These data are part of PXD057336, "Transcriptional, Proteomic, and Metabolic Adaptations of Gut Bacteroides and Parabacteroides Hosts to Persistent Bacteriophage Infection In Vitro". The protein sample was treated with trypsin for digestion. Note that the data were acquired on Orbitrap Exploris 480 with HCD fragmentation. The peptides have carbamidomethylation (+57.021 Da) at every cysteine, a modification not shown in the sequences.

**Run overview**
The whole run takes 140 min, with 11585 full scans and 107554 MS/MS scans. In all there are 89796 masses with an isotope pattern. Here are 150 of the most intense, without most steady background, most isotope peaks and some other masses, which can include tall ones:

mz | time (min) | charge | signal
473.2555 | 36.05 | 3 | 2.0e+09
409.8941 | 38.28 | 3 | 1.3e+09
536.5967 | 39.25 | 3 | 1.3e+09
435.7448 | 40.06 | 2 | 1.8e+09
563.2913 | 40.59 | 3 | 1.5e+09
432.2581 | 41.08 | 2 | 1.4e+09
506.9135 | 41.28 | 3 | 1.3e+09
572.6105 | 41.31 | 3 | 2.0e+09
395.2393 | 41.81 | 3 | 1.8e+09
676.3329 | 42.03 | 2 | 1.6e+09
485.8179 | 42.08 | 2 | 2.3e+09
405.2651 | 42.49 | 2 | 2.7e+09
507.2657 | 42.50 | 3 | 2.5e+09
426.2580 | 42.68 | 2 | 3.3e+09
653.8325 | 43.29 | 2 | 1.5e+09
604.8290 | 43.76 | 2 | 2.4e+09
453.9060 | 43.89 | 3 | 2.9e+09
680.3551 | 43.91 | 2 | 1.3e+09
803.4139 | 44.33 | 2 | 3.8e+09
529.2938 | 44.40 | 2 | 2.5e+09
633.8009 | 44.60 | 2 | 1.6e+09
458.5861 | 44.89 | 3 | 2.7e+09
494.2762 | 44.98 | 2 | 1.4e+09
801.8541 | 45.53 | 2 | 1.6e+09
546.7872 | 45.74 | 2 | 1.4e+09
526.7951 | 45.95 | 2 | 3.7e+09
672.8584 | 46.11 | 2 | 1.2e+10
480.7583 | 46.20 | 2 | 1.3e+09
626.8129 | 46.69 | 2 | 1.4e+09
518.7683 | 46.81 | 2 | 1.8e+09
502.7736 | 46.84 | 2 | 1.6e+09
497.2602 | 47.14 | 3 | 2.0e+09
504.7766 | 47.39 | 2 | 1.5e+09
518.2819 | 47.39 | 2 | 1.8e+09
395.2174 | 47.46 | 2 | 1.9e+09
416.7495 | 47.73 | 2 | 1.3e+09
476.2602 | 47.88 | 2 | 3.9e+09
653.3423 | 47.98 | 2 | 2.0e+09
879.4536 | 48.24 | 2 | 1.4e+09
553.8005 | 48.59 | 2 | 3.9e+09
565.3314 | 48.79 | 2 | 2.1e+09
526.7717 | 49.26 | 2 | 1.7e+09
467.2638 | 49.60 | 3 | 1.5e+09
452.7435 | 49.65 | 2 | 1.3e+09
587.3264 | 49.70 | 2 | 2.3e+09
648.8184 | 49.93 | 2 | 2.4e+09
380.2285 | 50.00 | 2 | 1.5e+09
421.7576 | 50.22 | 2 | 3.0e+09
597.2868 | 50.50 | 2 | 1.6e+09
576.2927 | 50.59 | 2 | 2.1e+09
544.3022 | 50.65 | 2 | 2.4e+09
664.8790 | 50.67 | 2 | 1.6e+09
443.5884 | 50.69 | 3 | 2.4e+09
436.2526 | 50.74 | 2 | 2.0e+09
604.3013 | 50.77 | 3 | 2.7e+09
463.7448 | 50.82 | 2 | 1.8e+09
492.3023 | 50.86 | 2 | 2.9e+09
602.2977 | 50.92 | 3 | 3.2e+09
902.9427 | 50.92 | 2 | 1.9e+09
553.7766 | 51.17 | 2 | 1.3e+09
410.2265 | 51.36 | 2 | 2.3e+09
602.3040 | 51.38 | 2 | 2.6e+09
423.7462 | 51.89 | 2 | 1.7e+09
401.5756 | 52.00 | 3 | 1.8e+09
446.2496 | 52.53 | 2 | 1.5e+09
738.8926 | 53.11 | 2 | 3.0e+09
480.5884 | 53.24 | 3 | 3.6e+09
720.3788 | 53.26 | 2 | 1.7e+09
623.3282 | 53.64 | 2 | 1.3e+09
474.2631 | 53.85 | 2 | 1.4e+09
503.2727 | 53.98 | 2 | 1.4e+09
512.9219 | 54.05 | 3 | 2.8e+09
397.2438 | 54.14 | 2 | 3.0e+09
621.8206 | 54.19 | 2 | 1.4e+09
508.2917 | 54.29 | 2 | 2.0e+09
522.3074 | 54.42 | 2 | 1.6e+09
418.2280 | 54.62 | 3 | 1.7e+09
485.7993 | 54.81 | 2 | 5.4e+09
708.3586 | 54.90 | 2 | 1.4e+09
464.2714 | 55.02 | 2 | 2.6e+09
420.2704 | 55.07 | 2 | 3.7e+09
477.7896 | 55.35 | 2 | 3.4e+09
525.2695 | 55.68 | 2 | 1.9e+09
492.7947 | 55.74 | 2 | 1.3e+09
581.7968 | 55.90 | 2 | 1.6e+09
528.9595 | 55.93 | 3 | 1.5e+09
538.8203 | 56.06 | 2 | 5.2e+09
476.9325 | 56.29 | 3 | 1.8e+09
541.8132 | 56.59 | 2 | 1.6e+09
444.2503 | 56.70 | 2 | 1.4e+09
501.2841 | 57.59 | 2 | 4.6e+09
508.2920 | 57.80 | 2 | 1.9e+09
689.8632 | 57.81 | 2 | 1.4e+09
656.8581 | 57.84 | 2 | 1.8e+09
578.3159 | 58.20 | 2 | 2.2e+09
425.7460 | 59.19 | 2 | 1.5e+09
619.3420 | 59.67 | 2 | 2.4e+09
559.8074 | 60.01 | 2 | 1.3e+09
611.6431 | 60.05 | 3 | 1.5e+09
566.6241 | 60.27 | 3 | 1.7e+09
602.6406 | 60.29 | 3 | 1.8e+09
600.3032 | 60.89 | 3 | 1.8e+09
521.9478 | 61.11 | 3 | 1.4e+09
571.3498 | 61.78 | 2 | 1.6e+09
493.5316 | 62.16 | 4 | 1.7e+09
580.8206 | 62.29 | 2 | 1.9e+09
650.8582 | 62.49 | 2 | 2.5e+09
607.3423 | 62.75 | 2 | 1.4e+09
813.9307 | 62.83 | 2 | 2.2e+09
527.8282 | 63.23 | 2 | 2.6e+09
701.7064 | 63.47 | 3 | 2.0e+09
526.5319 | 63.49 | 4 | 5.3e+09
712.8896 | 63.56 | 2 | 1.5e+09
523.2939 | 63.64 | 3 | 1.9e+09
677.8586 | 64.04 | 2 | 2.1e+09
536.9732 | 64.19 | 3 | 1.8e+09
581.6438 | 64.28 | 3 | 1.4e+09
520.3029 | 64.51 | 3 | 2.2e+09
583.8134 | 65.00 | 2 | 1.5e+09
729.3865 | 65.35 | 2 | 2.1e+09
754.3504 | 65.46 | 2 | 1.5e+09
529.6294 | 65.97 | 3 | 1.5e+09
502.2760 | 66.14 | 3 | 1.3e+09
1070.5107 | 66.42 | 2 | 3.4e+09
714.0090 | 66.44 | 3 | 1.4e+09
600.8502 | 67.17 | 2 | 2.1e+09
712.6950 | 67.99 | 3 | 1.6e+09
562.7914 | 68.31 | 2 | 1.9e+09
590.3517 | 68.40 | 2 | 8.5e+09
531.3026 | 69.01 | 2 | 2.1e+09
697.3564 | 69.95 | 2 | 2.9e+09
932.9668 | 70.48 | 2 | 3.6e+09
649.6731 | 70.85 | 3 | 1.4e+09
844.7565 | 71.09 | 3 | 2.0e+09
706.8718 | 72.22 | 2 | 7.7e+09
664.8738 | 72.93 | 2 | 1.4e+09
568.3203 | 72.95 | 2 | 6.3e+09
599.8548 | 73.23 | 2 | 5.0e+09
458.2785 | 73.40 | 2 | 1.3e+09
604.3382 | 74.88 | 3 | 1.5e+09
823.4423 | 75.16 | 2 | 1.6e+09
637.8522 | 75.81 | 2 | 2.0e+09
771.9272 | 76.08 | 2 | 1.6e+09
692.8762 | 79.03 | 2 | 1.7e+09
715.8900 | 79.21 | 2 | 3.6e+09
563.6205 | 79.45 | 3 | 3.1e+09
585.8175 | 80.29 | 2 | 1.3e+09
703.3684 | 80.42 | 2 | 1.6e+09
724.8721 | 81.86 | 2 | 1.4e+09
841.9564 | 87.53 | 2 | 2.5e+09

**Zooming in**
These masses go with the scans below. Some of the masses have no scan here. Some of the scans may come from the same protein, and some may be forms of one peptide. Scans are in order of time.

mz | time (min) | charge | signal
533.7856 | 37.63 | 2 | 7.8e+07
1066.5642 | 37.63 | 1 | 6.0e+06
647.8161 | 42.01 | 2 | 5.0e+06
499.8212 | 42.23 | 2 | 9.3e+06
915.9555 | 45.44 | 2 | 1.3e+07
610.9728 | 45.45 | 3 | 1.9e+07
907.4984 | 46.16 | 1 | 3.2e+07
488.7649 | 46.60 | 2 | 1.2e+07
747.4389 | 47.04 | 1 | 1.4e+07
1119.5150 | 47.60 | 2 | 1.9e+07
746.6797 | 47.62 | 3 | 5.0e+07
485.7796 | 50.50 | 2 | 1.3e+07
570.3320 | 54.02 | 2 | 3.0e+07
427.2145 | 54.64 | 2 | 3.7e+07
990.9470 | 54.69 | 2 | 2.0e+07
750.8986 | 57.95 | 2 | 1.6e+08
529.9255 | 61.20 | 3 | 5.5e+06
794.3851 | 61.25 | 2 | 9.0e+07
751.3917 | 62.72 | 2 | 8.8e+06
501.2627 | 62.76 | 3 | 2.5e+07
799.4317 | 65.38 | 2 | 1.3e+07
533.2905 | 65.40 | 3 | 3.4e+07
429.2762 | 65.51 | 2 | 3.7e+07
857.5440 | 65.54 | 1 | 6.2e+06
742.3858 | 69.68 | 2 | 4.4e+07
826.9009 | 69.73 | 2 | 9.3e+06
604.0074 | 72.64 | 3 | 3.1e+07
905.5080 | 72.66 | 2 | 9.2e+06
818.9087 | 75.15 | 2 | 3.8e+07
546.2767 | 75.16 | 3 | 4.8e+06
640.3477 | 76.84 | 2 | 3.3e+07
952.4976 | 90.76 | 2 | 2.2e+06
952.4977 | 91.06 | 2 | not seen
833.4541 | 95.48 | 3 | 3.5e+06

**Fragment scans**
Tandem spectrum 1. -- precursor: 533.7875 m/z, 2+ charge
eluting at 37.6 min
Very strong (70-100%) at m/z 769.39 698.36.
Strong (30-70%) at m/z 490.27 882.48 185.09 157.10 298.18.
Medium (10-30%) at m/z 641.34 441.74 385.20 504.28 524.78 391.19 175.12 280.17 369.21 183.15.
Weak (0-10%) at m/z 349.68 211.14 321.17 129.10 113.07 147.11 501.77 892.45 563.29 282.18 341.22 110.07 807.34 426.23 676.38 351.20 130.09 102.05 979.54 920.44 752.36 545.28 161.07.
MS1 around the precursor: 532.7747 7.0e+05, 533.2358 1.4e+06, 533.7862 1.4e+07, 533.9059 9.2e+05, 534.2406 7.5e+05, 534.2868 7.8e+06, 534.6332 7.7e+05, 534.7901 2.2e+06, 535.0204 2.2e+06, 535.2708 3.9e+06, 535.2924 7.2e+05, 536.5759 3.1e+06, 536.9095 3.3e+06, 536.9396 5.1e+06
Interpretation: SPLAGHISER [0.99]
Matched peaks:
- imm(E), 102.05
- imm(H), 110.07
- a2, 157.10
- y1, 175.12
- int PL-CO, 183.15
- b2, 185.09
- int PL, 211.14
- b3-H2O, 280.17
- int PLA, 282.18
- b3, 298.18
- y5 2+, 321.17
- a4, 341.22
- y6 2+, 349.68
- b4-H2O, 351.20
- b4, 369.21
- y7 2+, 385.20
- y3, 391.19
- b5, 426.23
- y8 2+, 441.74
- y9 2+, 490.27
- y4, 504.28
- parent-H2O 2+, 524.78
- b6-H2O, 545.28
- b6, 563.29
- y5, 641.34
- b7, 676.38
- y6, 698.36
- y7-NH3, 752.36
- y7, 769.39
- y8, 882.48
- b9, 892.45
- y9, 979.54

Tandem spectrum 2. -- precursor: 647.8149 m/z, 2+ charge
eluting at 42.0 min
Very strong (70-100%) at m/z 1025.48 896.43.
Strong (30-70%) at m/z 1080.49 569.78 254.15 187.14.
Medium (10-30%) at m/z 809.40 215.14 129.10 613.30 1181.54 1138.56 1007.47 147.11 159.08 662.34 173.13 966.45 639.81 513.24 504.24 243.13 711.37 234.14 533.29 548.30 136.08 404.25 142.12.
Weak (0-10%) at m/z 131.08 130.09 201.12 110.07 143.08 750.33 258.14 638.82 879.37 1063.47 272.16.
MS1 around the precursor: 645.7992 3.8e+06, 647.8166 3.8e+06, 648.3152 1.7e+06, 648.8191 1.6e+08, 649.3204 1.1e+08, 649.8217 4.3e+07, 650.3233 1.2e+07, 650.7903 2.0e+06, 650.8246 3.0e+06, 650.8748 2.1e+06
Interpretation: none found

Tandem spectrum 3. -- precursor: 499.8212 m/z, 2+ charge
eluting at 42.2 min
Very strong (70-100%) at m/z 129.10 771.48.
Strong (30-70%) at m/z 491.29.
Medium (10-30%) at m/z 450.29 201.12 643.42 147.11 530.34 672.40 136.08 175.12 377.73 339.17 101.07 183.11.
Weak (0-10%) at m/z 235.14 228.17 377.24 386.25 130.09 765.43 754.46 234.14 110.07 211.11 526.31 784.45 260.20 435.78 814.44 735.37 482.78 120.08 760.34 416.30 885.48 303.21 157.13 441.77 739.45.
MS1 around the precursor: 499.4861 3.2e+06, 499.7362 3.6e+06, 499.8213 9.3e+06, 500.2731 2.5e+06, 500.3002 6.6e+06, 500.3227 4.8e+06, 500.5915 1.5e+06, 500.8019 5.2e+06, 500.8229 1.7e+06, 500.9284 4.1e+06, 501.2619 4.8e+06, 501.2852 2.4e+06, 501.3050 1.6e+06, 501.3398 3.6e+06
Interpretation: VKVNNALLK [0.90]
Matched peaks:
- y1-H2O, 129.10
- y1-NH3, 130.09
- y1, 147.11
- b2, 228.17
- y2, 260.20
- y7-NH3 2+, 377.73
- y8-NH3 2+, 441.77
- y8 2+, 450.29
- y6, 672.40
- b7, 739.45
- y7, 771.48

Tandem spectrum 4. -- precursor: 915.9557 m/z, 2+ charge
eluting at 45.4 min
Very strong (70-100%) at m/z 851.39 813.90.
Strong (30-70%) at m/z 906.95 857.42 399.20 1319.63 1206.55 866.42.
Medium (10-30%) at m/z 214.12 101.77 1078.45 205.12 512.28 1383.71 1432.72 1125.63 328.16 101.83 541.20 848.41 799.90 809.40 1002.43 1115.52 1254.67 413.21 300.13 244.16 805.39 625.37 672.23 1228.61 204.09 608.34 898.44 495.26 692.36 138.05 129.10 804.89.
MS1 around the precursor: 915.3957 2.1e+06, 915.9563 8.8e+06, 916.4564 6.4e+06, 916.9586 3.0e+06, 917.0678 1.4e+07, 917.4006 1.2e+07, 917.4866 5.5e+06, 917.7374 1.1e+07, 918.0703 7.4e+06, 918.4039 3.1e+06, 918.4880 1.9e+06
Interpretation: VNNALLKKEDEEGGESV [0.99]
Matched peaks:
- y2, 205.12
- b2, 214.12
- int NNA, 300.13
- b3, 328.16
- b4, 399.20
- int NNAL, 413.21
- b5-NH3, 495.26
- b5, 512.28
- b6-NH3, 608.34
- b6, 625.37
- b12 2+, 692.36
- b15-H2O 2+, 804.89
- b15-NH3 2+, 805.39
- y15 2+, 809.40
- b15 2+, 813.90
- b16-H2O 2+, 848.41
- b16 2+, 857.42
- y16 2+, 866.42
- parent-H2O 2+, 906.95
- y10, 1078.45
- b10, 1125.63
- y11, 1206.55
- b11, 1254.67
- y12, 1319.63
- b12, 1383.71
- y13, 1432.72

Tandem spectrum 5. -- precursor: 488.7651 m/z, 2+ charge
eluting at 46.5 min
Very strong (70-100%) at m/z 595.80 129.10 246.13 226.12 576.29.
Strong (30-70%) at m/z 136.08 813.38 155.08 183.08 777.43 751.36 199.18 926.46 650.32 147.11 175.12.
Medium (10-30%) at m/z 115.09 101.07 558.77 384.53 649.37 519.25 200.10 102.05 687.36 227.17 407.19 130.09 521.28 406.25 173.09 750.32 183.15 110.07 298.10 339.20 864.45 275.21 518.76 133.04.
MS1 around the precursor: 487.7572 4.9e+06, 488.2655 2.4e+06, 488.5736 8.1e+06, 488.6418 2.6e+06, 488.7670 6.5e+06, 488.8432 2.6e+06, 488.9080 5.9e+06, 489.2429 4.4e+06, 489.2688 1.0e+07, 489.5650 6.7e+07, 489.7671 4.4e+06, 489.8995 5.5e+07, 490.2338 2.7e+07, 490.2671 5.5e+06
Interpretation: AQQFVEVR [0.90]
Matched peaks:
- imm(Q), 101.07
- imm(E), 102.05
- y1, 175.12
- b2-NH3, 183.08
- b2, 200.10
- y5, 649.37
- y6, 777.43
Likely co-fragmented peptide: EADPQLYEDMKK, charge 3, m/z 489.57; its peaks: y1 147.11, y2 275.21, y3 406.25, y5 650.32, y6 813.38, y7 926.46

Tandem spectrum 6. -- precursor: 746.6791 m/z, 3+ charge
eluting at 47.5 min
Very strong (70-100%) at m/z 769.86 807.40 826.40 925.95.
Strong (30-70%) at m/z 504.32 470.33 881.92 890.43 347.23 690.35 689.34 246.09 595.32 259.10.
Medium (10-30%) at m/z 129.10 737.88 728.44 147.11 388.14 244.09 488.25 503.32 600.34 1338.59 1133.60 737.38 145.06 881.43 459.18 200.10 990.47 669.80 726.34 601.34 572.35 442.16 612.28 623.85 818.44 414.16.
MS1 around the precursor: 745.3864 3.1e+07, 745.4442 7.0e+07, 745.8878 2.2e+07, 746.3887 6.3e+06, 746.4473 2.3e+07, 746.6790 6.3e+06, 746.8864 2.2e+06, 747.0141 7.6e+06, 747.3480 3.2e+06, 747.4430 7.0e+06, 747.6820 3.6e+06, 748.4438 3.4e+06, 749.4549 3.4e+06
Interpretation: SGNEAQISIDSNSQPDYREK [0.99]
Matched peaks:
- y1-H2O, 129.10
- b2, 145.06
- y1, 147.11
- int AQ, 200.10
- int NE, 244.09
- b3, 259.10
- b4, 388.14
- b5-NH3, 442.16
- b5, 459.18
- y4, 595.32
- y10 2+, 612.28
- y11 2+, 669.80
- y12 2+, 726.34
- y13 2+, 769.86
- y6, 807.40
- y14 2+, 826.40
- y15-H2O 2+, 881.43
- y15-NH3 2+, 881.92
- y15 2+, 890.43
- y16 2+, 925.95
- y17 2+, 990.47
- y11, 1338.59

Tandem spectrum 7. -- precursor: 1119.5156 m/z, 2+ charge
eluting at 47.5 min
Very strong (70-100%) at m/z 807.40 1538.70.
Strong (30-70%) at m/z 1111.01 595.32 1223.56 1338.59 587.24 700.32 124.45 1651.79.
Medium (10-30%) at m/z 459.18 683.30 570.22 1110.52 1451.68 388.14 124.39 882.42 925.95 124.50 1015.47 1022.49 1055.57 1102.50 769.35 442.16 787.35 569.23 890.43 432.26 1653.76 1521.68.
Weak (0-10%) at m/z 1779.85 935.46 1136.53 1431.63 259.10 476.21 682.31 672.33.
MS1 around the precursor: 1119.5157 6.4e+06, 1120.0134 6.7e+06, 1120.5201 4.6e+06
The same neutral mass as scan 6, in a different charge state and at about the same time. The peaks in common include scan 6's b3, b4, b5, y4, y6, y11, y15 2+ and y16 2+.
Interpretation: SGNEAQISIDSNSQPDYREK [0.99]
Matched peaks:
- b3, 259.10
- b4, 388.14
- y3, 432.26
- b5-NH3, 442.16
- b5, 459.18
- b6-H2O, 569.23
- b6-NH3, 570.22
- b6, 587.24
- y4, 595.32
- a7, 672.33
- b7-H2O, 682.31
- b7-NH3, 683.30
- b7, 700.32
- b8-H2O, 769.35
- b8, 787.35
- y6, 807.40
- b9-H2O, 882.42
- y15 2+, 890.43
- y16 2+, 925.95
- y7, 935.46
- b10, 1015.47
- y8, 1022.49
- b11, 1102.50
- parent-NH3 2+, 1111.01
- y9, 1136.53
- y10, 1223.56
- y11, 1338.59
- b14, 1431.63
- y12, 1451.68
- y13-NH3, 1521.68
- y13, 1538.70
- y14, 1651.79
- y15, 1779.85

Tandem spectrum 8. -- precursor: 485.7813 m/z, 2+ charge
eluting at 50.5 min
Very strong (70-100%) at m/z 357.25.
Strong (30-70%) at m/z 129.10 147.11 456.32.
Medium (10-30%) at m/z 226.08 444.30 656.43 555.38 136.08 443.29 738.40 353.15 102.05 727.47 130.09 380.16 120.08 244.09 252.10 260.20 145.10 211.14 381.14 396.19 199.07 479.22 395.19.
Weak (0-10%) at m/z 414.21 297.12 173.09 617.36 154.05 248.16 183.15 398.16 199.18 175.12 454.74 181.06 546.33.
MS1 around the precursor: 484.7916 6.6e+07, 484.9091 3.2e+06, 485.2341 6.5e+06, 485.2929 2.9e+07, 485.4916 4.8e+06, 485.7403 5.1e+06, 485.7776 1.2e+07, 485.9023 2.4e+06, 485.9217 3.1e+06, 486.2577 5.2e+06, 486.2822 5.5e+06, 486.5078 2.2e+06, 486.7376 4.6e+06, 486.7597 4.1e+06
Interpretation: ENATVVPLK [0.99]
Matched peaks:
- a1, 102.05
- y1-H2O, 129.10
- y1-NH3, 130.09
- int AT-CO, 145.10
- y1, 147.11
- int AT, 173.09
- int PL-CO, 183.15
- int PL, 211.14
- b2-H2O, 226.08
- b2, 244.09
- y2, 260.20
- b3-H2O, 297.12
- y3, 357.25
- b4-H2O, 398.16
- y4, 456.32
- y5, 555.38
- y6, 656.43
- y7, 727.47

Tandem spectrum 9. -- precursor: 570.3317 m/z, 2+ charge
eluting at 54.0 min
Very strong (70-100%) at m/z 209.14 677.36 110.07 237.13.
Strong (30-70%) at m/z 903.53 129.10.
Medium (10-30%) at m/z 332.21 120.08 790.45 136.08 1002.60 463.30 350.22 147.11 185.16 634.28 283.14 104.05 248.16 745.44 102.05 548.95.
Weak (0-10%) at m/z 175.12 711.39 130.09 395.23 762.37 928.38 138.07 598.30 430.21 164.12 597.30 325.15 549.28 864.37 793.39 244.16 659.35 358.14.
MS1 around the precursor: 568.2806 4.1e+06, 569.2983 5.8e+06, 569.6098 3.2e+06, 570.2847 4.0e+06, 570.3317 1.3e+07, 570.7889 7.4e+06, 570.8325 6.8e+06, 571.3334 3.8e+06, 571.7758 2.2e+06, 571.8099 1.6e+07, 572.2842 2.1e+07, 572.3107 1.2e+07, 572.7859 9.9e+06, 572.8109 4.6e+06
Interpretation: HVLLPGQFTK [0.99]
Matched peaks:
- imm(H), 110.07
- imm(F), 120.08
- y1-H2O, 129.10
- y1-NH3, 130.09
- y1, 147.11
- a2, 209.14
- b2, 237.13
- y2, 248.16
- int PGQ, 283.14
- b3-H2O, 332.21
- b3, 350.22
- y3, 395.23
- int PGQF, 430.21
- b4, 463.30
- y6-H2O, 659.35
- y6, 677.36
- b7, 745.44
- y7, 790.45
- y8, 903.53
- y9, 1002.60

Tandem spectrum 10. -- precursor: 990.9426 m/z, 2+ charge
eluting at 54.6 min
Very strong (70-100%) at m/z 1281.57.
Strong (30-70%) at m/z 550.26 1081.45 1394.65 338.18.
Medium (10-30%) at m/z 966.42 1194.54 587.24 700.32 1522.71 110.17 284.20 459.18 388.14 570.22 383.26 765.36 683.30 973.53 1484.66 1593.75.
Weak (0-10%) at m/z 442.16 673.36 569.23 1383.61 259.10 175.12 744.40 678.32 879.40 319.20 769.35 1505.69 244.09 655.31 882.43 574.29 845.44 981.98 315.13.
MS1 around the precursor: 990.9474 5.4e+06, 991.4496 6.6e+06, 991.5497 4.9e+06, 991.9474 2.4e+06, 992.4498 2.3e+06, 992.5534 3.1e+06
Compared with scan 6, the neutral mass is about 257.14 Da lighter. Shared peaks include scan 6's b3, b4 and b5. Moved by the same mass: that scan's y4 to 338.18 (y2 here), y6 to 550.26 (y4 here), y11 to 1081.45 (y9 here).
Interpretation: SGNEAQISIDSNSQPDYR [0.99]
Matched peaks:
- y1, 175.12
- int NE, 244.09
- b3, 259.10
- int NEA, 315.13
- y2, 338.18
- b4, 388.14
- b5-NH3, 442.16
- b5, 459.18
- y4, 550.26
- b6-H2O, 569.23
- b6-NH3, 570.22
- b6, 587.24
- y5, 678.32
- b7-NH3, 683.30
- b7, 700.32
- b8-H2O, 769.35
- y7, 879.40
- b9-H2O, 882.43
- y8, 966.42
- y9, 1081.45
- y10, 1194.54
- y11, 1281.57
- y12, 1394.65
- y13-NH3, 1505.69
- y13, 1522.71
- y14, 1593.75

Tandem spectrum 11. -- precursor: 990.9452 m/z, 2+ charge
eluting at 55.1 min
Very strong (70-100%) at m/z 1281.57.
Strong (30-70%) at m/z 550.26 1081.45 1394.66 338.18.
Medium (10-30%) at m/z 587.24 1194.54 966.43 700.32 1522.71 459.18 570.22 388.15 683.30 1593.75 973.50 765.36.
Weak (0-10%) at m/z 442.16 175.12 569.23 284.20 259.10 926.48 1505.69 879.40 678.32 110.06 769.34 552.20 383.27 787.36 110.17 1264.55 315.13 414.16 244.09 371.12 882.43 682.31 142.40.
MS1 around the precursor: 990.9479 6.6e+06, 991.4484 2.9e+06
The same precursor as scan 10 and at about the same time. Recurring here: scan 10's y7, y8, y9, y10, y11, y12, y13 and y14.
Interpretation: SGNEAQISIDSNSQPDYR [0.99]
Matched peaks:
- y1, 175.12
- int NE, 244.09
- b3, 259.10
- int NEA, 315.13
- y2, 338.18
- b4-NH3, 371.12
- b4, 388.15
- b5-NH3, 442.16
- b5, 459.18
- y4, 550.26
- b6-H2O, 569.23
- b6-NH3, 570.22
- b6, 587.24
- y5, 678.32
- b7-H2O, 682.31
- b7-NH3, 683.30
- b7, 700.32
- y6, 765.36
- b8-H2O, 769.34
- b8, 787.36
- y7, 879.40
- b9-H2O, 882.43
- y8, 966.43
- y9, 1081.45
- y10, 1194.54
- y11-NH3, 1264.55
- y11, 1281.57
- y12, 1394.66
- y13-NH3, 1505.69
- y13, 1522.71
- y14, 1593.75

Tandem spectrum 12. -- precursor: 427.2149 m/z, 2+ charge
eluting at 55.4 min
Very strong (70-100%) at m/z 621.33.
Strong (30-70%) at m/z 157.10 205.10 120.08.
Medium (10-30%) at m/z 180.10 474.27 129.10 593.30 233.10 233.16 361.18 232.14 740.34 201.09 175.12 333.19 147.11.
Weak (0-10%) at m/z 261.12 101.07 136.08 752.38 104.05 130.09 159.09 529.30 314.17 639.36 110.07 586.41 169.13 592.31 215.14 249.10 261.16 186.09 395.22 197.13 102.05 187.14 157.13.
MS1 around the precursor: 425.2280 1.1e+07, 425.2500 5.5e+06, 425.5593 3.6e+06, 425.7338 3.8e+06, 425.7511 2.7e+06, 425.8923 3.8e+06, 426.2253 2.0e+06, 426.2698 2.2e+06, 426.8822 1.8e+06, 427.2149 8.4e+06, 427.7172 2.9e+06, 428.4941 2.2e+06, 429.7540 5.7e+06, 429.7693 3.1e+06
Interpretation: TMFLEGR [0.99]
Matched peaks:
- imm(E), 102.05
- imm(M), 104.05
- imm(F), 120.08
- y1, 175.12
- a2, 205.10
- y2, 232.14
- b2, 233.10
- int FL-CO, 233.16
- int FL, 261.16
- y3, 361.18
- y4, 474.27
- y5, 621.33
- y6, 752.38

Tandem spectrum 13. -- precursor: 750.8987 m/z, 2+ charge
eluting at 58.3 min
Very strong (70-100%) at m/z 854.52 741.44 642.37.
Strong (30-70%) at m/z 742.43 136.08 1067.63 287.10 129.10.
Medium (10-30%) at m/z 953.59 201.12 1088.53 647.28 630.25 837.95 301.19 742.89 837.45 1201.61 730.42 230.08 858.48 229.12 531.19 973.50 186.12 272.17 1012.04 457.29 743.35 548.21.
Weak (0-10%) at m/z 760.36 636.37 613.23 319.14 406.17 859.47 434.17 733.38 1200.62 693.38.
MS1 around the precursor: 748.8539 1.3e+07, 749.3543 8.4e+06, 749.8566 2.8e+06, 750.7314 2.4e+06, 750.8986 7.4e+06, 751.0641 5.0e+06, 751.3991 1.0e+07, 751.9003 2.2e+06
Interpretation: DNGFNVIVGQRPGK [0.99]
Matched peaks:
- y1-H2O, 129.10
- y2-H2O, 186.12
- b2, 230.08
- b3, 287.10
- y3, 301.19
- int NGF, 319.14
- a4, 406.17
- b4, 434.17
- y4, 457.29
- b5-NH3, 531.19
- b5, 548.21
- b6-NH3, 630.25
- y12 2+, 636.37
- y6, 642.37
- b6, 647.28
- y13 2+, 693.38
- y7, 741.44
- b7, 760.36
- y8, 854.52
- y9, 953.59
- y10, 1067.63
- b11, 1200.62

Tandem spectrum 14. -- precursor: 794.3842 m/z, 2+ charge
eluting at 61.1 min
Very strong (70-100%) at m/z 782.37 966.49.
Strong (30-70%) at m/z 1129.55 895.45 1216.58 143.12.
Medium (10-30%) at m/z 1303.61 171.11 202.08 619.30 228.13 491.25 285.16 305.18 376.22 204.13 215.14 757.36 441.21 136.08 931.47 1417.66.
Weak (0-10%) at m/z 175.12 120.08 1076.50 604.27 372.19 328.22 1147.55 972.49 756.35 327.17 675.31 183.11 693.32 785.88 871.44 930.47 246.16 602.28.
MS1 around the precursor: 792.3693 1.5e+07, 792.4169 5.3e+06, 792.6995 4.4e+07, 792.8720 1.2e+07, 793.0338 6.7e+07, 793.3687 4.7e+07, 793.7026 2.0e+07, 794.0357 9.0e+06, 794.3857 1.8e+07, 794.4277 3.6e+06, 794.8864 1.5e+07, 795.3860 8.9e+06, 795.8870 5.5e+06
Interpretation: GLNSSYAIYQDATGK [0.99]
Matched peaks:
- imm(Y), 136.08
- a2, 143.12
- b2, 171.11
- int NS, 202.08
- y2, 204.13
- int LN, 228.13
- b3, 285.16
- y3, 305.18
- b4, 372.19
- y4, 376.22
- b5-H2O, 441.21
- y5, 491.25
- y6-NH3, 602.28
- b6-H2O, 604.27
- y6, 619.30
- b7-H2O, 675.31
- b7, 693.32
- y14-NH3 2+, 757.36
- y7, 782.37
- y8, 895.45
- y9, 966.49
- y10, 1129.55
- y11, 1216.58
- y12, 1303.61
- y13, 1417.66

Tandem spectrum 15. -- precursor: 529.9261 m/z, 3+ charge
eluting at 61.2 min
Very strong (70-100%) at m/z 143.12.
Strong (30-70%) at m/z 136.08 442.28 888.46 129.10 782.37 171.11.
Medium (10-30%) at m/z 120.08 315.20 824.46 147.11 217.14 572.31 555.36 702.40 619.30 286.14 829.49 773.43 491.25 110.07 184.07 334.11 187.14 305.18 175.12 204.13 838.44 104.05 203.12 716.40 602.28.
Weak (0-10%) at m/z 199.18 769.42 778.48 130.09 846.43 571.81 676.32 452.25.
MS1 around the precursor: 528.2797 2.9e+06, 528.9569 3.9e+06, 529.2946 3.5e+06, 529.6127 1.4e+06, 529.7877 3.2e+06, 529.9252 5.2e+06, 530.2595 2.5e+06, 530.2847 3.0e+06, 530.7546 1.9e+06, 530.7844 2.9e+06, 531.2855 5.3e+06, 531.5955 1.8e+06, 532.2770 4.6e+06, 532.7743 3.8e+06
The same neutral mass as scan 14, at another charge and at about the same time. The peaks in common include scan 14's b2, y2, y3, y5, y6 and y7.
Interpretation: GLNSSYAIYQDATGK [0.99]
Matched peaks:
- y1-H2O, 129.10
- y1-NH3, 130.09
- imm(Y), 136.08
- a2, 143.12
- y1, 147.11
- b2, 171.11
- y2, 204.13
- y3, 305.18
- y5, 491.25
- y6-NH3, 602.28
- y6, 619.30
- y7, 782.37
Likely co-fragmented peptide: AVDAM[Oxidation]IPIGR, charge 2, m/z 529.79; its peaks: y1 175.12, b3 286.14, y4 442.28, y5 555.36, y6 702.40, y7 773.43, y8 888.46

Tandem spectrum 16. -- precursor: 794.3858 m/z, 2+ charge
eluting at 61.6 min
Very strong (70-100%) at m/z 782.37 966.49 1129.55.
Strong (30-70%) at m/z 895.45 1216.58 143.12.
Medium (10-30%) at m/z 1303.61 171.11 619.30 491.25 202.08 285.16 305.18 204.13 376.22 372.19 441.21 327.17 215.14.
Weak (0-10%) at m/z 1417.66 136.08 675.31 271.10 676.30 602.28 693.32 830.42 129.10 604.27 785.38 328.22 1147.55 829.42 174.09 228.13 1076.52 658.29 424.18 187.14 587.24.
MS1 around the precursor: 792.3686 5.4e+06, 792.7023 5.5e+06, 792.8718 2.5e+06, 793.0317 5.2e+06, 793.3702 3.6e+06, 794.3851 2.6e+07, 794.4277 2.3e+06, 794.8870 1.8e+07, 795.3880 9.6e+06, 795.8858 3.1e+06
The same neutral mass as scan 15, in a different charge state and at about the same time. The peaks in common include scan 15's b2, y2, y3, y5, y6 and y7.
Interpretation: GLNSSYAIYQDATGK [0.99]
Matched peaks:
- y1-H2O, 129.10
- imm(Y), 136.08
- a2, 143.12
- b2, 171.11
- int NS-CO, 174.09
- int NS, 202.08
- y2, 204.13
- int LN, 228.13
- b3, 285.16
- y3, 305.18
- b4, 372.19
- y4, 376.22
- b5-H2O, 441.21
- y5, 491.25
- y6-NH3, 602.28
- b6-H2O, 604.27
- y6, 619.30
- b7-H2O, 675.31
- b7-NH3, 676.30
- b7, 693.32
- y7, 782.37
- parent-H2O 2+, 785.38
- y8, 895.45
- y9, 966.49
- y10, 1129.55
- y11, 1216.58
- y12, 1303.61
- y13, 1417.66

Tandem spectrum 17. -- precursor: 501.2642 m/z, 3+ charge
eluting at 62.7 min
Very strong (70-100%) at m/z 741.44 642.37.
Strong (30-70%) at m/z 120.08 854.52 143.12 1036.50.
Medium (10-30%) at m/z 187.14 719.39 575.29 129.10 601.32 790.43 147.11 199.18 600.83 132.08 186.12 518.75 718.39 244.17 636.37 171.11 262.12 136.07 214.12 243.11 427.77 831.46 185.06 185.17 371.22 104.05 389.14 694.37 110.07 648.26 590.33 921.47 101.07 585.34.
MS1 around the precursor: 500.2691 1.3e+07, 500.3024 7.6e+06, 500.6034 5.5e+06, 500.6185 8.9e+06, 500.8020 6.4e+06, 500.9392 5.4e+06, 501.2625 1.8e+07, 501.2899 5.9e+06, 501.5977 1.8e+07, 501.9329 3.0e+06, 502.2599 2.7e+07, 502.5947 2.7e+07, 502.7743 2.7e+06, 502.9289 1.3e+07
Compared with scan 13, this peptide measures about 0.99 Da heavier. Recurring here: that scan's y6, y7, y8 and y12 2+. Moved by the same mass: scan 13's b6 to 648.26.
Interpretation: DN[Deamidated]GFNVIVGQRPGK [0.90]
Matched peaks:
- imm(Q), 101.07
- imm(F), 120.08
- y1-H2O, 129.10
- y1, 147.11
- y2-H2O, 186.12
- y7 2+, 371.22
- y8 2+, 427.77
- y5, 585.34
- y12 2+, 636.37
- y6, 642.37
- b6, 648.26
- y7, 741.44
- y8, 854.52

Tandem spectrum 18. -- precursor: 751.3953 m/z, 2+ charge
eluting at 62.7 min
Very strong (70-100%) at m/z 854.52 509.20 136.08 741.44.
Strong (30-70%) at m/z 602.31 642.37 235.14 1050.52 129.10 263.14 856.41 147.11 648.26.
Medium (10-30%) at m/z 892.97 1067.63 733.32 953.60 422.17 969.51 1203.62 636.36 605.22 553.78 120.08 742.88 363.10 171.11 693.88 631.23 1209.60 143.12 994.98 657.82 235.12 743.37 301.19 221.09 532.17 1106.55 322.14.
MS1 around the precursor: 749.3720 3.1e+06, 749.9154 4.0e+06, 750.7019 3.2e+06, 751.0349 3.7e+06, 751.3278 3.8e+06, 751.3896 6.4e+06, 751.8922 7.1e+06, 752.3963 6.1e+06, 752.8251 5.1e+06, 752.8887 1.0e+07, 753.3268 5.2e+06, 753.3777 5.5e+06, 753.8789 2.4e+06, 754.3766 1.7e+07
The same neutral mass as scan 17, in a different charge state and at about the same time. Shared peaks include that scan's b6, y1, y6, y7, y8 and y12 2+.
Interpretation: DN[Deamidated]GFNVIVGQRPGK [0.99]
Matched peaks:
- imm(F), 120.08
- y1-H2O, 129.10
- y1, 147.11
- y3, 301.19
- b5-NH3, 532.17
- b6-NH3, 631.23
- y12 2+, 636.36
- y6, 642.37
- b6, 648.26
- y13 2+, 693.88
- y7, 741.44
- parent-NH3 2+, 742.88
- y8, 854.52
- y9, 953.60
- y10, 1067.63

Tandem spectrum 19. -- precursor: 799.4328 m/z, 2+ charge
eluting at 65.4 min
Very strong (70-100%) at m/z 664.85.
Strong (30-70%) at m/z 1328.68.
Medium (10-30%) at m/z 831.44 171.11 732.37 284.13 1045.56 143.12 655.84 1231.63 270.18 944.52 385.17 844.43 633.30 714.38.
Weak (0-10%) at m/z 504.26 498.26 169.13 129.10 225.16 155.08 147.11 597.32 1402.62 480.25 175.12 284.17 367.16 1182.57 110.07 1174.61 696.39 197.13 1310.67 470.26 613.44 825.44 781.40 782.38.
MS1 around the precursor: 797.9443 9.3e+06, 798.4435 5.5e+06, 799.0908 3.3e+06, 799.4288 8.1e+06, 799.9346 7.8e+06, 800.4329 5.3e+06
Interpretation: GLVPGETIVVEGYHK [0.99]
Matched peaks:
- imm(H), 110.07
- y1-H2O, 129.10
- a2, 143.12
- y1, 147.11
- int PG, 155.08
- int VP-CO, 169.13
- b2, 171.11
- int VP, 197.13
- b3, 270.18
- int PGE, 284.13
- y2, 284.17
- int PGET, 385.17
- int PGETI, 498.26
- y4, 504.26
- y5, 633.30
- y12-H2O 2+, 655.84
- y12 2+, 664.85
- y13 2+, 714.38
- y6, 732.37
- y7, 831.44
- y8, 944.52
- y9, 1045.56
- y10, 1174.61
- y11, 1231.63
- y12-H2O, 1310.67
- y12, 1328.68

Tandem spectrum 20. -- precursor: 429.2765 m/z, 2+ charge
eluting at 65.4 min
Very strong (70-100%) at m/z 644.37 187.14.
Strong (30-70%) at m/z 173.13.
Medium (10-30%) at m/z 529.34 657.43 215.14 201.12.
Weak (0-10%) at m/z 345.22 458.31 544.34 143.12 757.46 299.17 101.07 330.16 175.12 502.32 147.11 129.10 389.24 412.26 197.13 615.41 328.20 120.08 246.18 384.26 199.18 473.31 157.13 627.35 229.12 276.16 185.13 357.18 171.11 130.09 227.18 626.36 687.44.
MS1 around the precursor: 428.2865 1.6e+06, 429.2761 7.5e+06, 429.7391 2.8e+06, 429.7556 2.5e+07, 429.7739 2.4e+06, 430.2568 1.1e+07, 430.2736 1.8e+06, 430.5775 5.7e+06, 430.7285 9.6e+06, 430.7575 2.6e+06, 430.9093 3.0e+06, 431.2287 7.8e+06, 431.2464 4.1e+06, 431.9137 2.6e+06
Interpretation: SLLANIVK [0.99]
Matched peaks:
- y1-H2O, 129.10
- y1-NH3, 130.09
- y1, 147.11
- a2, 173.13
- b2, 201.12
- y2, 246.18
- int LAN, 299.17
- int LLAN, 412.26
- y4, 473.31
- y5, 544.34
- y6, 657.43
Likely co-fragmented peptide: TLDALGLR, charge 2, m/z 429.76; its peaks: y1 175.12, b2 215.14, b3 330.16, y3 345.22, y4 458.31, y5 529.34, y6 644.37, y7 757.46

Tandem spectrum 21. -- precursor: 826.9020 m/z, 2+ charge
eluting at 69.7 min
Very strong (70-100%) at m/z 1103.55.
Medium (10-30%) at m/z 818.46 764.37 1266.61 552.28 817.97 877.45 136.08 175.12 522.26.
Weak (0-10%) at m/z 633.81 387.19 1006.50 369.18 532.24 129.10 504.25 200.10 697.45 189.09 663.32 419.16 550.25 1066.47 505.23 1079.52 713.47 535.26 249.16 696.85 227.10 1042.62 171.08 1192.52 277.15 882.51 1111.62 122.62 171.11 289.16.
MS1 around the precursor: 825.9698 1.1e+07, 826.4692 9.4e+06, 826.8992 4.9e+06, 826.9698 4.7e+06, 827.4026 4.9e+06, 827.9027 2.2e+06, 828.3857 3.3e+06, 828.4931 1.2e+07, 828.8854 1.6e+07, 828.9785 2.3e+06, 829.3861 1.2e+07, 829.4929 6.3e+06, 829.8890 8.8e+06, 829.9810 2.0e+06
Interpretation: LGNTYPEITQMQTR via the M+1 peak [0.90]
Matched peaks:
- imm(Y), 136.08
- b2, 171.11
- y1, 175.12
- int PE, 227.10
- b4-NH3, 369.18
- b5-NH3, 532.24
- y4, 535.26
- y9 2+, 552.28
- y10 2+, 633.81
- y5, 663.32
- y6, 764.37
- y7, 877.45
- y8, 1006.50
- y9, 1103.55
- y10, 1266.61

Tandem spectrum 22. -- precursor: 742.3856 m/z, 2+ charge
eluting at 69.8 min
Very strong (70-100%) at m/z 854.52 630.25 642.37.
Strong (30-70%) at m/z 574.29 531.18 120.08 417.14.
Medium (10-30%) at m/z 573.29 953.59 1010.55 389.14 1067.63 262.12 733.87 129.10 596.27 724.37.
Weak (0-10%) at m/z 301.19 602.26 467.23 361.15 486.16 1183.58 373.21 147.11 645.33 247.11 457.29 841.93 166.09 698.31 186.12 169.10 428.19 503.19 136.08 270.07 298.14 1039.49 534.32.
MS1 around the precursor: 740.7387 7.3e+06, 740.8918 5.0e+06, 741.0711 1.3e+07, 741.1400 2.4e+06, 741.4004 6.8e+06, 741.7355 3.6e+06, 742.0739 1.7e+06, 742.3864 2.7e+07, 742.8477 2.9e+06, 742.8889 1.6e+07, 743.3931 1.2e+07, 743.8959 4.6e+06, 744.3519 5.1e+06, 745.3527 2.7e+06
Compared with scan 13, the neutral mass is about 17.03 Da lighter. The peaks in common include scan 13's y3, y4, y6, y8, y9 and y10. Shifted by that mass: that scan's b3 to 270.07, b4 to 417.14, b5 to 531.18, b6 to 630.25, b11 to 1183.58.
Interpretation: DN[Ammonia-loss]GFNVIVGQRPGK [0.70]
Matched peaks:
- imm(F), 120.08
- y1-H2O, 129.10
- y1, 147.11
- y2-H2O, 186.12
- int FN, 262.12
- b3, 270.07
- y3, 301.19
- a4, 389.14
- b4, 417.14
- y4, 457.29
- a5, 503.19
- b5, 531.18
- y10 2+, 534.32
- a6, 602.26
- b6, 630.25
- y6, 642.37
- parent-NH3 2+, 733.87
- y8, 854.52
- y9, 953.59
- y10, 1067.63
- b11, 1183.58

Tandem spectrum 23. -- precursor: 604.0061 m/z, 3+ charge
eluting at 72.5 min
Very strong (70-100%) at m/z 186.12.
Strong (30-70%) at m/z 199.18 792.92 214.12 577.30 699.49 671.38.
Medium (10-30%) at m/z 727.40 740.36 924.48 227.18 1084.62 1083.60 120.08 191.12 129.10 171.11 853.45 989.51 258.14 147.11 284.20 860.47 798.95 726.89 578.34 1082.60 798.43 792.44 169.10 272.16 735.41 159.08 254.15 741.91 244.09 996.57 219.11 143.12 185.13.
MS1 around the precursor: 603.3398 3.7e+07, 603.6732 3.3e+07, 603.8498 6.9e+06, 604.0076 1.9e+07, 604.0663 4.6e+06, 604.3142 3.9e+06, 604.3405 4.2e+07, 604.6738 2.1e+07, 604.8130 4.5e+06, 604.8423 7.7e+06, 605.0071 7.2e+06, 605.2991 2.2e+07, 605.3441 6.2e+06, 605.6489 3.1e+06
Interpretation: TGVVPQKDIDVIMVAPK [0.65]
Matched peaks:
- y1-H2O, 129.10
- y1, 147.11
- b2, 159.08
- b3, 258.14
- y13 2+, 727.40
- y10-H2O, 1082.60

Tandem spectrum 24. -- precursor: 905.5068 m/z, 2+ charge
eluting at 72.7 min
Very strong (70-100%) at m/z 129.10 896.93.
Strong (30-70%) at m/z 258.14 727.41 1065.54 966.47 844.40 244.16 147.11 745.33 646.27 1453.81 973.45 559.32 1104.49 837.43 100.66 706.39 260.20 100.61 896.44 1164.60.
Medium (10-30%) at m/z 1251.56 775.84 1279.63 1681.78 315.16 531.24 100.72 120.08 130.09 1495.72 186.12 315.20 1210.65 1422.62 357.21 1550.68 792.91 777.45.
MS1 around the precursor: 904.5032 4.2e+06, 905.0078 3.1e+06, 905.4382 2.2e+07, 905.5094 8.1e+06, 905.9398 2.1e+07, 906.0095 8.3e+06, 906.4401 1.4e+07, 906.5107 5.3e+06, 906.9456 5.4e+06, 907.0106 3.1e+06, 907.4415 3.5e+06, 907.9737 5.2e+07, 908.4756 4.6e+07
Interpretation: TGVVPQKDIDVIMVAPK [0.90]
Matched peaks:
- y1-H2O, 129.10
- y1-NH3, 130.09
- y1, 147.11
- y2, 244.16
- b3, 258.14
- y3, 315.20
- b4, 357.21
- y13 2+, 727.41
- y13, 1453.81
Likely co-fragmented peptide: KGESEDVVEMFGNQLK, charge 2, m/z 905.44; its peaks: b2 186.12, y2 260.20, b3 315.16, b5 531.24, y5 559.32, b6 646.27, y6 706.39, b7 745.33, y7 837.43, b8 844.40, y8 966.47, b9 973.45, y9 1065.54, b10 1104.49, y10 1164.60, b11 1251.56, y11 1279.63, b13 1422.62, b14 1550.68

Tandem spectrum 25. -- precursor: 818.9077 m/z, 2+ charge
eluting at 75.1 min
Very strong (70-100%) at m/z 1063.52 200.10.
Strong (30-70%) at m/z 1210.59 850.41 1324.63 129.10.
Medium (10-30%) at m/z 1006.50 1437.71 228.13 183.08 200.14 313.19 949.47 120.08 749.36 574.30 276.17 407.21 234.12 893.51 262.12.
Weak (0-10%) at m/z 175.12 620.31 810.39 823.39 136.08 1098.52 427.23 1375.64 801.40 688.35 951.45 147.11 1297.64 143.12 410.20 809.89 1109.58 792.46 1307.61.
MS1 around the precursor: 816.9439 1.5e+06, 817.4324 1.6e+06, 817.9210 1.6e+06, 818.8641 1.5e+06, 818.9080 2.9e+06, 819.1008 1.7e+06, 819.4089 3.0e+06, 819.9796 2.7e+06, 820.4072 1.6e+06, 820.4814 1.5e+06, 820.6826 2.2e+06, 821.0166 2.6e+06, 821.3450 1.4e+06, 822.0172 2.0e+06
Interpretation: AQLNFGGVTENVMTR [0.99]
Matched peaks:
- imm(F), 120.08
- y1, 175.12
- b2-NH3, 183.08
- b2, 200.10
- int LN-CO, 200.14
- int LN, 228.13
- int NF-CO, 234.12
- int NF, 262.12
- y2, 276.17
- b3, 313.19
- y3, 407.21
- b4-NH3, 410.20
- b4, 427.23
- b5, 574.30
- b7, 688.35
- y6, 749.36
- parent-NH3 2+, 810.39
- y7, 850.41
- y8, 949.47
- y9, 1006.50
- y10, 1063.52
- y11, 1210.59
- y12-NH3, 1307.61
- y12, 1324.63
- y13, 1437.71

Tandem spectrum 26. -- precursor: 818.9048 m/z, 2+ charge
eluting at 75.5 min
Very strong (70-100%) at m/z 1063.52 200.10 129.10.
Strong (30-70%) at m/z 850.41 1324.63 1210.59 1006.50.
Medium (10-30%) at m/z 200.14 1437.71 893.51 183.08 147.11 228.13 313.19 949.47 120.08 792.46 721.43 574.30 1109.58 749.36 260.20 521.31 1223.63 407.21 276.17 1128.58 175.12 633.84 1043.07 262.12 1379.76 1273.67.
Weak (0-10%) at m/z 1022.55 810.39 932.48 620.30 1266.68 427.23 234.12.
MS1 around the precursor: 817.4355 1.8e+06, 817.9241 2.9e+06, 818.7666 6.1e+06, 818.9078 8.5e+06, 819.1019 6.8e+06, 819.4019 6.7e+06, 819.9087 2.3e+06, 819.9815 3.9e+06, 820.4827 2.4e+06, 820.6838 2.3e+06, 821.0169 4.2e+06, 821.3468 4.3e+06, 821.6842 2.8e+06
Same precursor as scan 25 and at about the same time. The peaks in common include that scan's y6, y7, y8, y9, y10, y11, y12 and y13.
Interpretation: AQLNFGGVTENVMTR [0.99]
Matched peaks:
- imm(F), 120.08
- y1, 175.12
- b2-NH3, 183.08
- b2, 200.10
- int LN, 228.13
- int NF-CO, 234.12
- int NF, 262.12
- y2, 276.17
- b3, 313.19
- y3, 407.21
- b4, 427.23
- b5, 574.30
- y6, 749.36
- parent-NH3 2+, 810.39
- y7, 850.41
- y8, 949.47
- y9, 1006.50
- y10, 1063.52
- y11, 1210.59
- y12, 1324.63
- y13, 1437.71
Likely co-fragmented peptide: AKVDNYKELGLNSETATVFNLK, charge 3, m/z 818.77; its peaks: y1 147.11, b2 200.14, y2 260.20, y4 521.31, y6 721.43, y7 792.46, y8 893.51, y9 1022.55, y10 1109.58, y11 1223.63

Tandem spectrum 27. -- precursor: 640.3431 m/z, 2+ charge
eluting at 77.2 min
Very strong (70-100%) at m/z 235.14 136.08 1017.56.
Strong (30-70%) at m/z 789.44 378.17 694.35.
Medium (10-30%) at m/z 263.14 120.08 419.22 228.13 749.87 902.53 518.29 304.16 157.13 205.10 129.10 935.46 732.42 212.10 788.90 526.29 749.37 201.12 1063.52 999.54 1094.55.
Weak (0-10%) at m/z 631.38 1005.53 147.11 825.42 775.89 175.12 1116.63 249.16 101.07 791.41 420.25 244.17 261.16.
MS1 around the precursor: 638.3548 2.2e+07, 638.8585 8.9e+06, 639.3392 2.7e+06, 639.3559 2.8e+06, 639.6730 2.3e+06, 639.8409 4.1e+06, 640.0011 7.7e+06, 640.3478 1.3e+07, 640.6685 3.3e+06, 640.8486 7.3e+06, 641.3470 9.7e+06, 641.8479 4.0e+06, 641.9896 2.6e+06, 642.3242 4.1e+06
Interpretation: YVDLGTLVGTGGK [0.90]
Matched peaks:
- y1-H2O, 129.10
- imm(Y), 136.08
- y1, 147.11
- a2, 235.14
- y3, 261.16
- b2, 263.14
- b3, 378.17
- y5, 419.22
- y6, 518.29
- y7, 631.38
- y8, 732.42
- y9, 789.44
- y10, 902.53
- y11-H2O, 999.54
- y11, 1017.56
- y12, 1116.63

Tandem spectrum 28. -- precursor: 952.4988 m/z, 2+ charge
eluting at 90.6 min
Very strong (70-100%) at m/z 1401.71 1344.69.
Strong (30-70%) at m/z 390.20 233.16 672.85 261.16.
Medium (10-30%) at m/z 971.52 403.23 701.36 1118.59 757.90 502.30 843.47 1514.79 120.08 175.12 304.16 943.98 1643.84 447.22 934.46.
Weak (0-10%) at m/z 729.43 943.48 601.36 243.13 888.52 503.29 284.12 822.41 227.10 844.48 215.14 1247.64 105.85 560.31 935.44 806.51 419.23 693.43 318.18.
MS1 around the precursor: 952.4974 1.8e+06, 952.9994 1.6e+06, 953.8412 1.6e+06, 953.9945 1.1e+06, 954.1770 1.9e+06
Interpretation: FIELGPEFQNQVVVER [0.99]
Matched peaks:
- imm(F), 120.08
- y1, 175.12
- int IE-CO, 215.14
- int PE, 227.10
- a2, 233.16
- int IE, 243.13
- b2, 261.16
- int GPE, 284.12
- y2, 304.16
- b3, 390.20
- y3, 403.23
- y4, 502.30
- b4, 503.29
- b5, 560.31
- y5, 601.36
- y11 2+, 672.85
- y12 2+, 701.36
- y6, 729.43
- y13 2+, 757.90
- y7, 843.47
- parent-NH3 2+, 943.98
- y8, 971.52
- y9, 1118.59
- y10, 1247.64
- y11, 1344.69
- y12, 1401.71
- y13, 1514.79
- y14, 1643.84

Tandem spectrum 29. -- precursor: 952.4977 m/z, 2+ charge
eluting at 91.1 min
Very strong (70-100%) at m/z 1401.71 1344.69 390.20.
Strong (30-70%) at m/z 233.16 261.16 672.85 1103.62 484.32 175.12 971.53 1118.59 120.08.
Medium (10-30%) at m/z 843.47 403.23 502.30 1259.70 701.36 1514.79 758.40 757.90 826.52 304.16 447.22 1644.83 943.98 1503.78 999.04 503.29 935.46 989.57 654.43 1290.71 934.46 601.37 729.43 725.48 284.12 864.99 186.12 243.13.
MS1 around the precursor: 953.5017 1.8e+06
Same precursor as scan 28 and at about the same time. Shared peaks include scan 28's y8, y9, y11, y11 2+, y12, y12 2+, y13 and y13 2+.
Interpretation: FIELGPEFQNQVVVER [0.99]
Matched peaks:
- imm(F), 120.08
- y1, 175.12
- a2, 233.16
- int IE, 243.13
- b2, 261.16
- int GPE, 284.12
- y2, 304.16
- b3, 390.20
- y3, 403.23
- y4, 502.30
- y5, 601.37
- y11 2+, 672.85
- y12 2+, 701.36
- y6, 729.43
- y13 2+, 757.90
- y13 2+ isotope, 758.40
- y7, 843.47
- parent-NH3 2+, 943.98
- y8, 971.53
- y9, 1118.59
- y11, 1344.69
- y12, 1401.71
- y13, 1514.79

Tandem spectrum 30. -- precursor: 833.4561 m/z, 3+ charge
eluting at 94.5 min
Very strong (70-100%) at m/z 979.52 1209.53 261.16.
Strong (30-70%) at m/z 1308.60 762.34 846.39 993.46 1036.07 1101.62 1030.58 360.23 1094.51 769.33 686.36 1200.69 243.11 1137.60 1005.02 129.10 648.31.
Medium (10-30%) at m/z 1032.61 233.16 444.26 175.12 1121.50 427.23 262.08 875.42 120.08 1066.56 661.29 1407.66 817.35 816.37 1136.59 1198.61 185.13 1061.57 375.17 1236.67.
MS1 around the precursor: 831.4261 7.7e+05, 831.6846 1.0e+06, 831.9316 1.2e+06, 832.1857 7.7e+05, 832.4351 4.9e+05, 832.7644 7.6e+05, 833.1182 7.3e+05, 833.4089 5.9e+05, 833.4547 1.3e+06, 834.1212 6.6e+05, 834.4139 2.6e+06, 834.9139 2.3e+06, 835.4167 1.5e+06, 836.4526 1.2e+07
Interpretation: not identified
Several fragments fit a peptide of similar m/z: LFVVDTFCGANPATR, charge 2, m/z 834.41; its peaks: y1 175.12, b2 261.16, b3 360.23, y4 444.26, y7 686.36, y8 846.39, y9 993.46, y10 1094.51, y11 1209.53, y12 1308.60, y13 1407.66

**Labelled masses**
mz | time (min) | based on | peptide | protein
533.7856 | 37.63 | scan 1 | SPLAGHISER | Efflux pump periplasmic linker BepF (A0A6N2VEG4)
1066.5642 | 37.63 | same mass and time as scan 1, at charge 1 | SPLAGHISER | Efflux pump periplasmic linker BepF (A0A6N2VEG4)
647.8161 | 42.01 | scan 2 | no label | -
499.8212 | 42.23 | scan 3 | VKVNNALLK | Efflux pump periplasmic linker BepF (A0A6N2VEG4)
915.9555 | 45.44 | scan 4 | VNNALLKKEDEEGGESV | Efflux pump periplasmic linker BepF (A0A6N2VEG4)
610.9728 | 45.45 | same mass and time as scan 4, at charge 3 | VNNALLKKEDEEGGESV | Efflux pump periplasmic linker BepF (A0A6N2VEG4)
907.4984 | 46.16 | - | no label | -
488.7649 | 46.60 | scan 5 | AQQFVEVR | Efflux pump periplasmic linker BepF (A0A6N2VEG4)
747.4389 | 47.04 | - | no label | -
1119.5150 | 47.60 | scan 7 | SGNEAQISIDSNSQPDYREK | ilvC
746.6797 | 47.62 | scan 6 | SGNEAQISIDSNSQPDYREK | ilvC
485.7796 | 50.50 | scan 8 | ENATVVPLK | Efflux pump periplasmic linker BepF (A0A6N2VEG4)
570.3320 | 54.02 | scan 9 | HVLLPGQFTK | Efflux pump periplasmic linker BepF (A0A6N2VEG4)
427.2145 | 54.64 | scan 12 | TMFLEGR | ilvC
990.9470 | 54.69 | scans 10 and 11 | SGNEAQISIDSNSQPDYR | ilvC
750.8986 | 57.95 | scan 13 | DNGFNVIVGQRPGK | ilvC
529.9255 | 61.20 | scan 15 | GLNSSYAIYQDATGK | ilvC
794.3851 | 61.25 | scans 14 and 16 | GLNSSYAIYQDATGK | ilvC
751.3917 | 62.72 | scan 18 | DN[Deamidated]GFNVIVGQRPGK | ilvC
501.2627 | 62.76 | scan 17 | DN[Deamidated]GFNVIVGQRPGK | ilvC
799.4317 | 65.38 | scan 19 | GLVPGETIVVEGYHK | Efflux pump periplasmic linker BepF (A0A6N2VEG4)
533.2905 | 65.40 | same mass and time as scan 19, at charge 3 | GLVPGETIVVEGYHK | Efflux pump periplasmic linker BepF (A0A6N2VEG4)
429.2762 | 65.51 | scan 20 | SLLANIVK | Efflux pump periplasmic linker BepF (A0A6N2VEG4)
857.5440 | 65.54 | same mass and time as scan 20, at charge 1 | SLLANIVK | Efflux pump periplasmic linker BepF (A0A6N2VEG4)
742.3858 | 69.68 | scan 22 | DN[Ammonia-loss]GFNVIVGQRPGK (uncertain) | ilvC, if the peptide is right
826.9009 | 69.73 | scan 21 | LGNTYPEITQMQTR via the M+1 peak | Pyruvate, phosphate dikinase (A0A412PJ88)
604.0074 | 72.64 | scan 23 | TGVVPQKDIDVIMVAPK (uncertain) | ilvC, if the peptide is right
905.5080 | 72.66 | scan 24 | TGVVPQKDIDVIMVAPK | ilvC
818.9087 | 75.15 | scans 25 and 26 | AQLNFGGVTENVMTR | ilvC
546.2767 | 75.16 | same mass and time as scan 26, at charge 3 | AQLNFGGVTENVMTR | ilvC
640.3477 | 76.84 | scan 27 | YVDLGTLVGTGGK | Efflux pump periplasmic linker BepF (A0A6N2VEG4)
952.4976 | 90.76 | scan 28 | FIELGPEFQNQVVVER | Efflux pump periplasmic linker BepF (A0A6N2VEG4)
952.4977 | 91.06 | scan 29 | FIELGPEFQNQVVVER | Efflux pump periplasmic linker BepF (A0A6N2VEG4)
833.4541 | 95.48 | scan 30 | no label | -

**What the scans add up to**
- Scans 1, 3, 4, 5, 8, 9, 19, 20, 27, 28 and 29: 10 peptides of Efflux pump periplasmic linker BepF (bepF_1, A0A6N2VEG4, Bacteroides intestinalis). These scans cover residues 69-76, 185-215, 294-303, 312-320, 344-374 and 381-399 of its 399 residues.
- Scans 6, 7, 10, 11, 12, 13, 14, 15, 16, 17, 18, 24, 25 and 26: 7 peptides of Ketol-acid reductoisomerase (ilvC, A0A412YDC4, Bacteroides intestinalis). These scans cover residues 2-16, 51-64, 133-149, 157-178 and 300-319 of its 347 residues. Scans 22 and 23 may belong here too.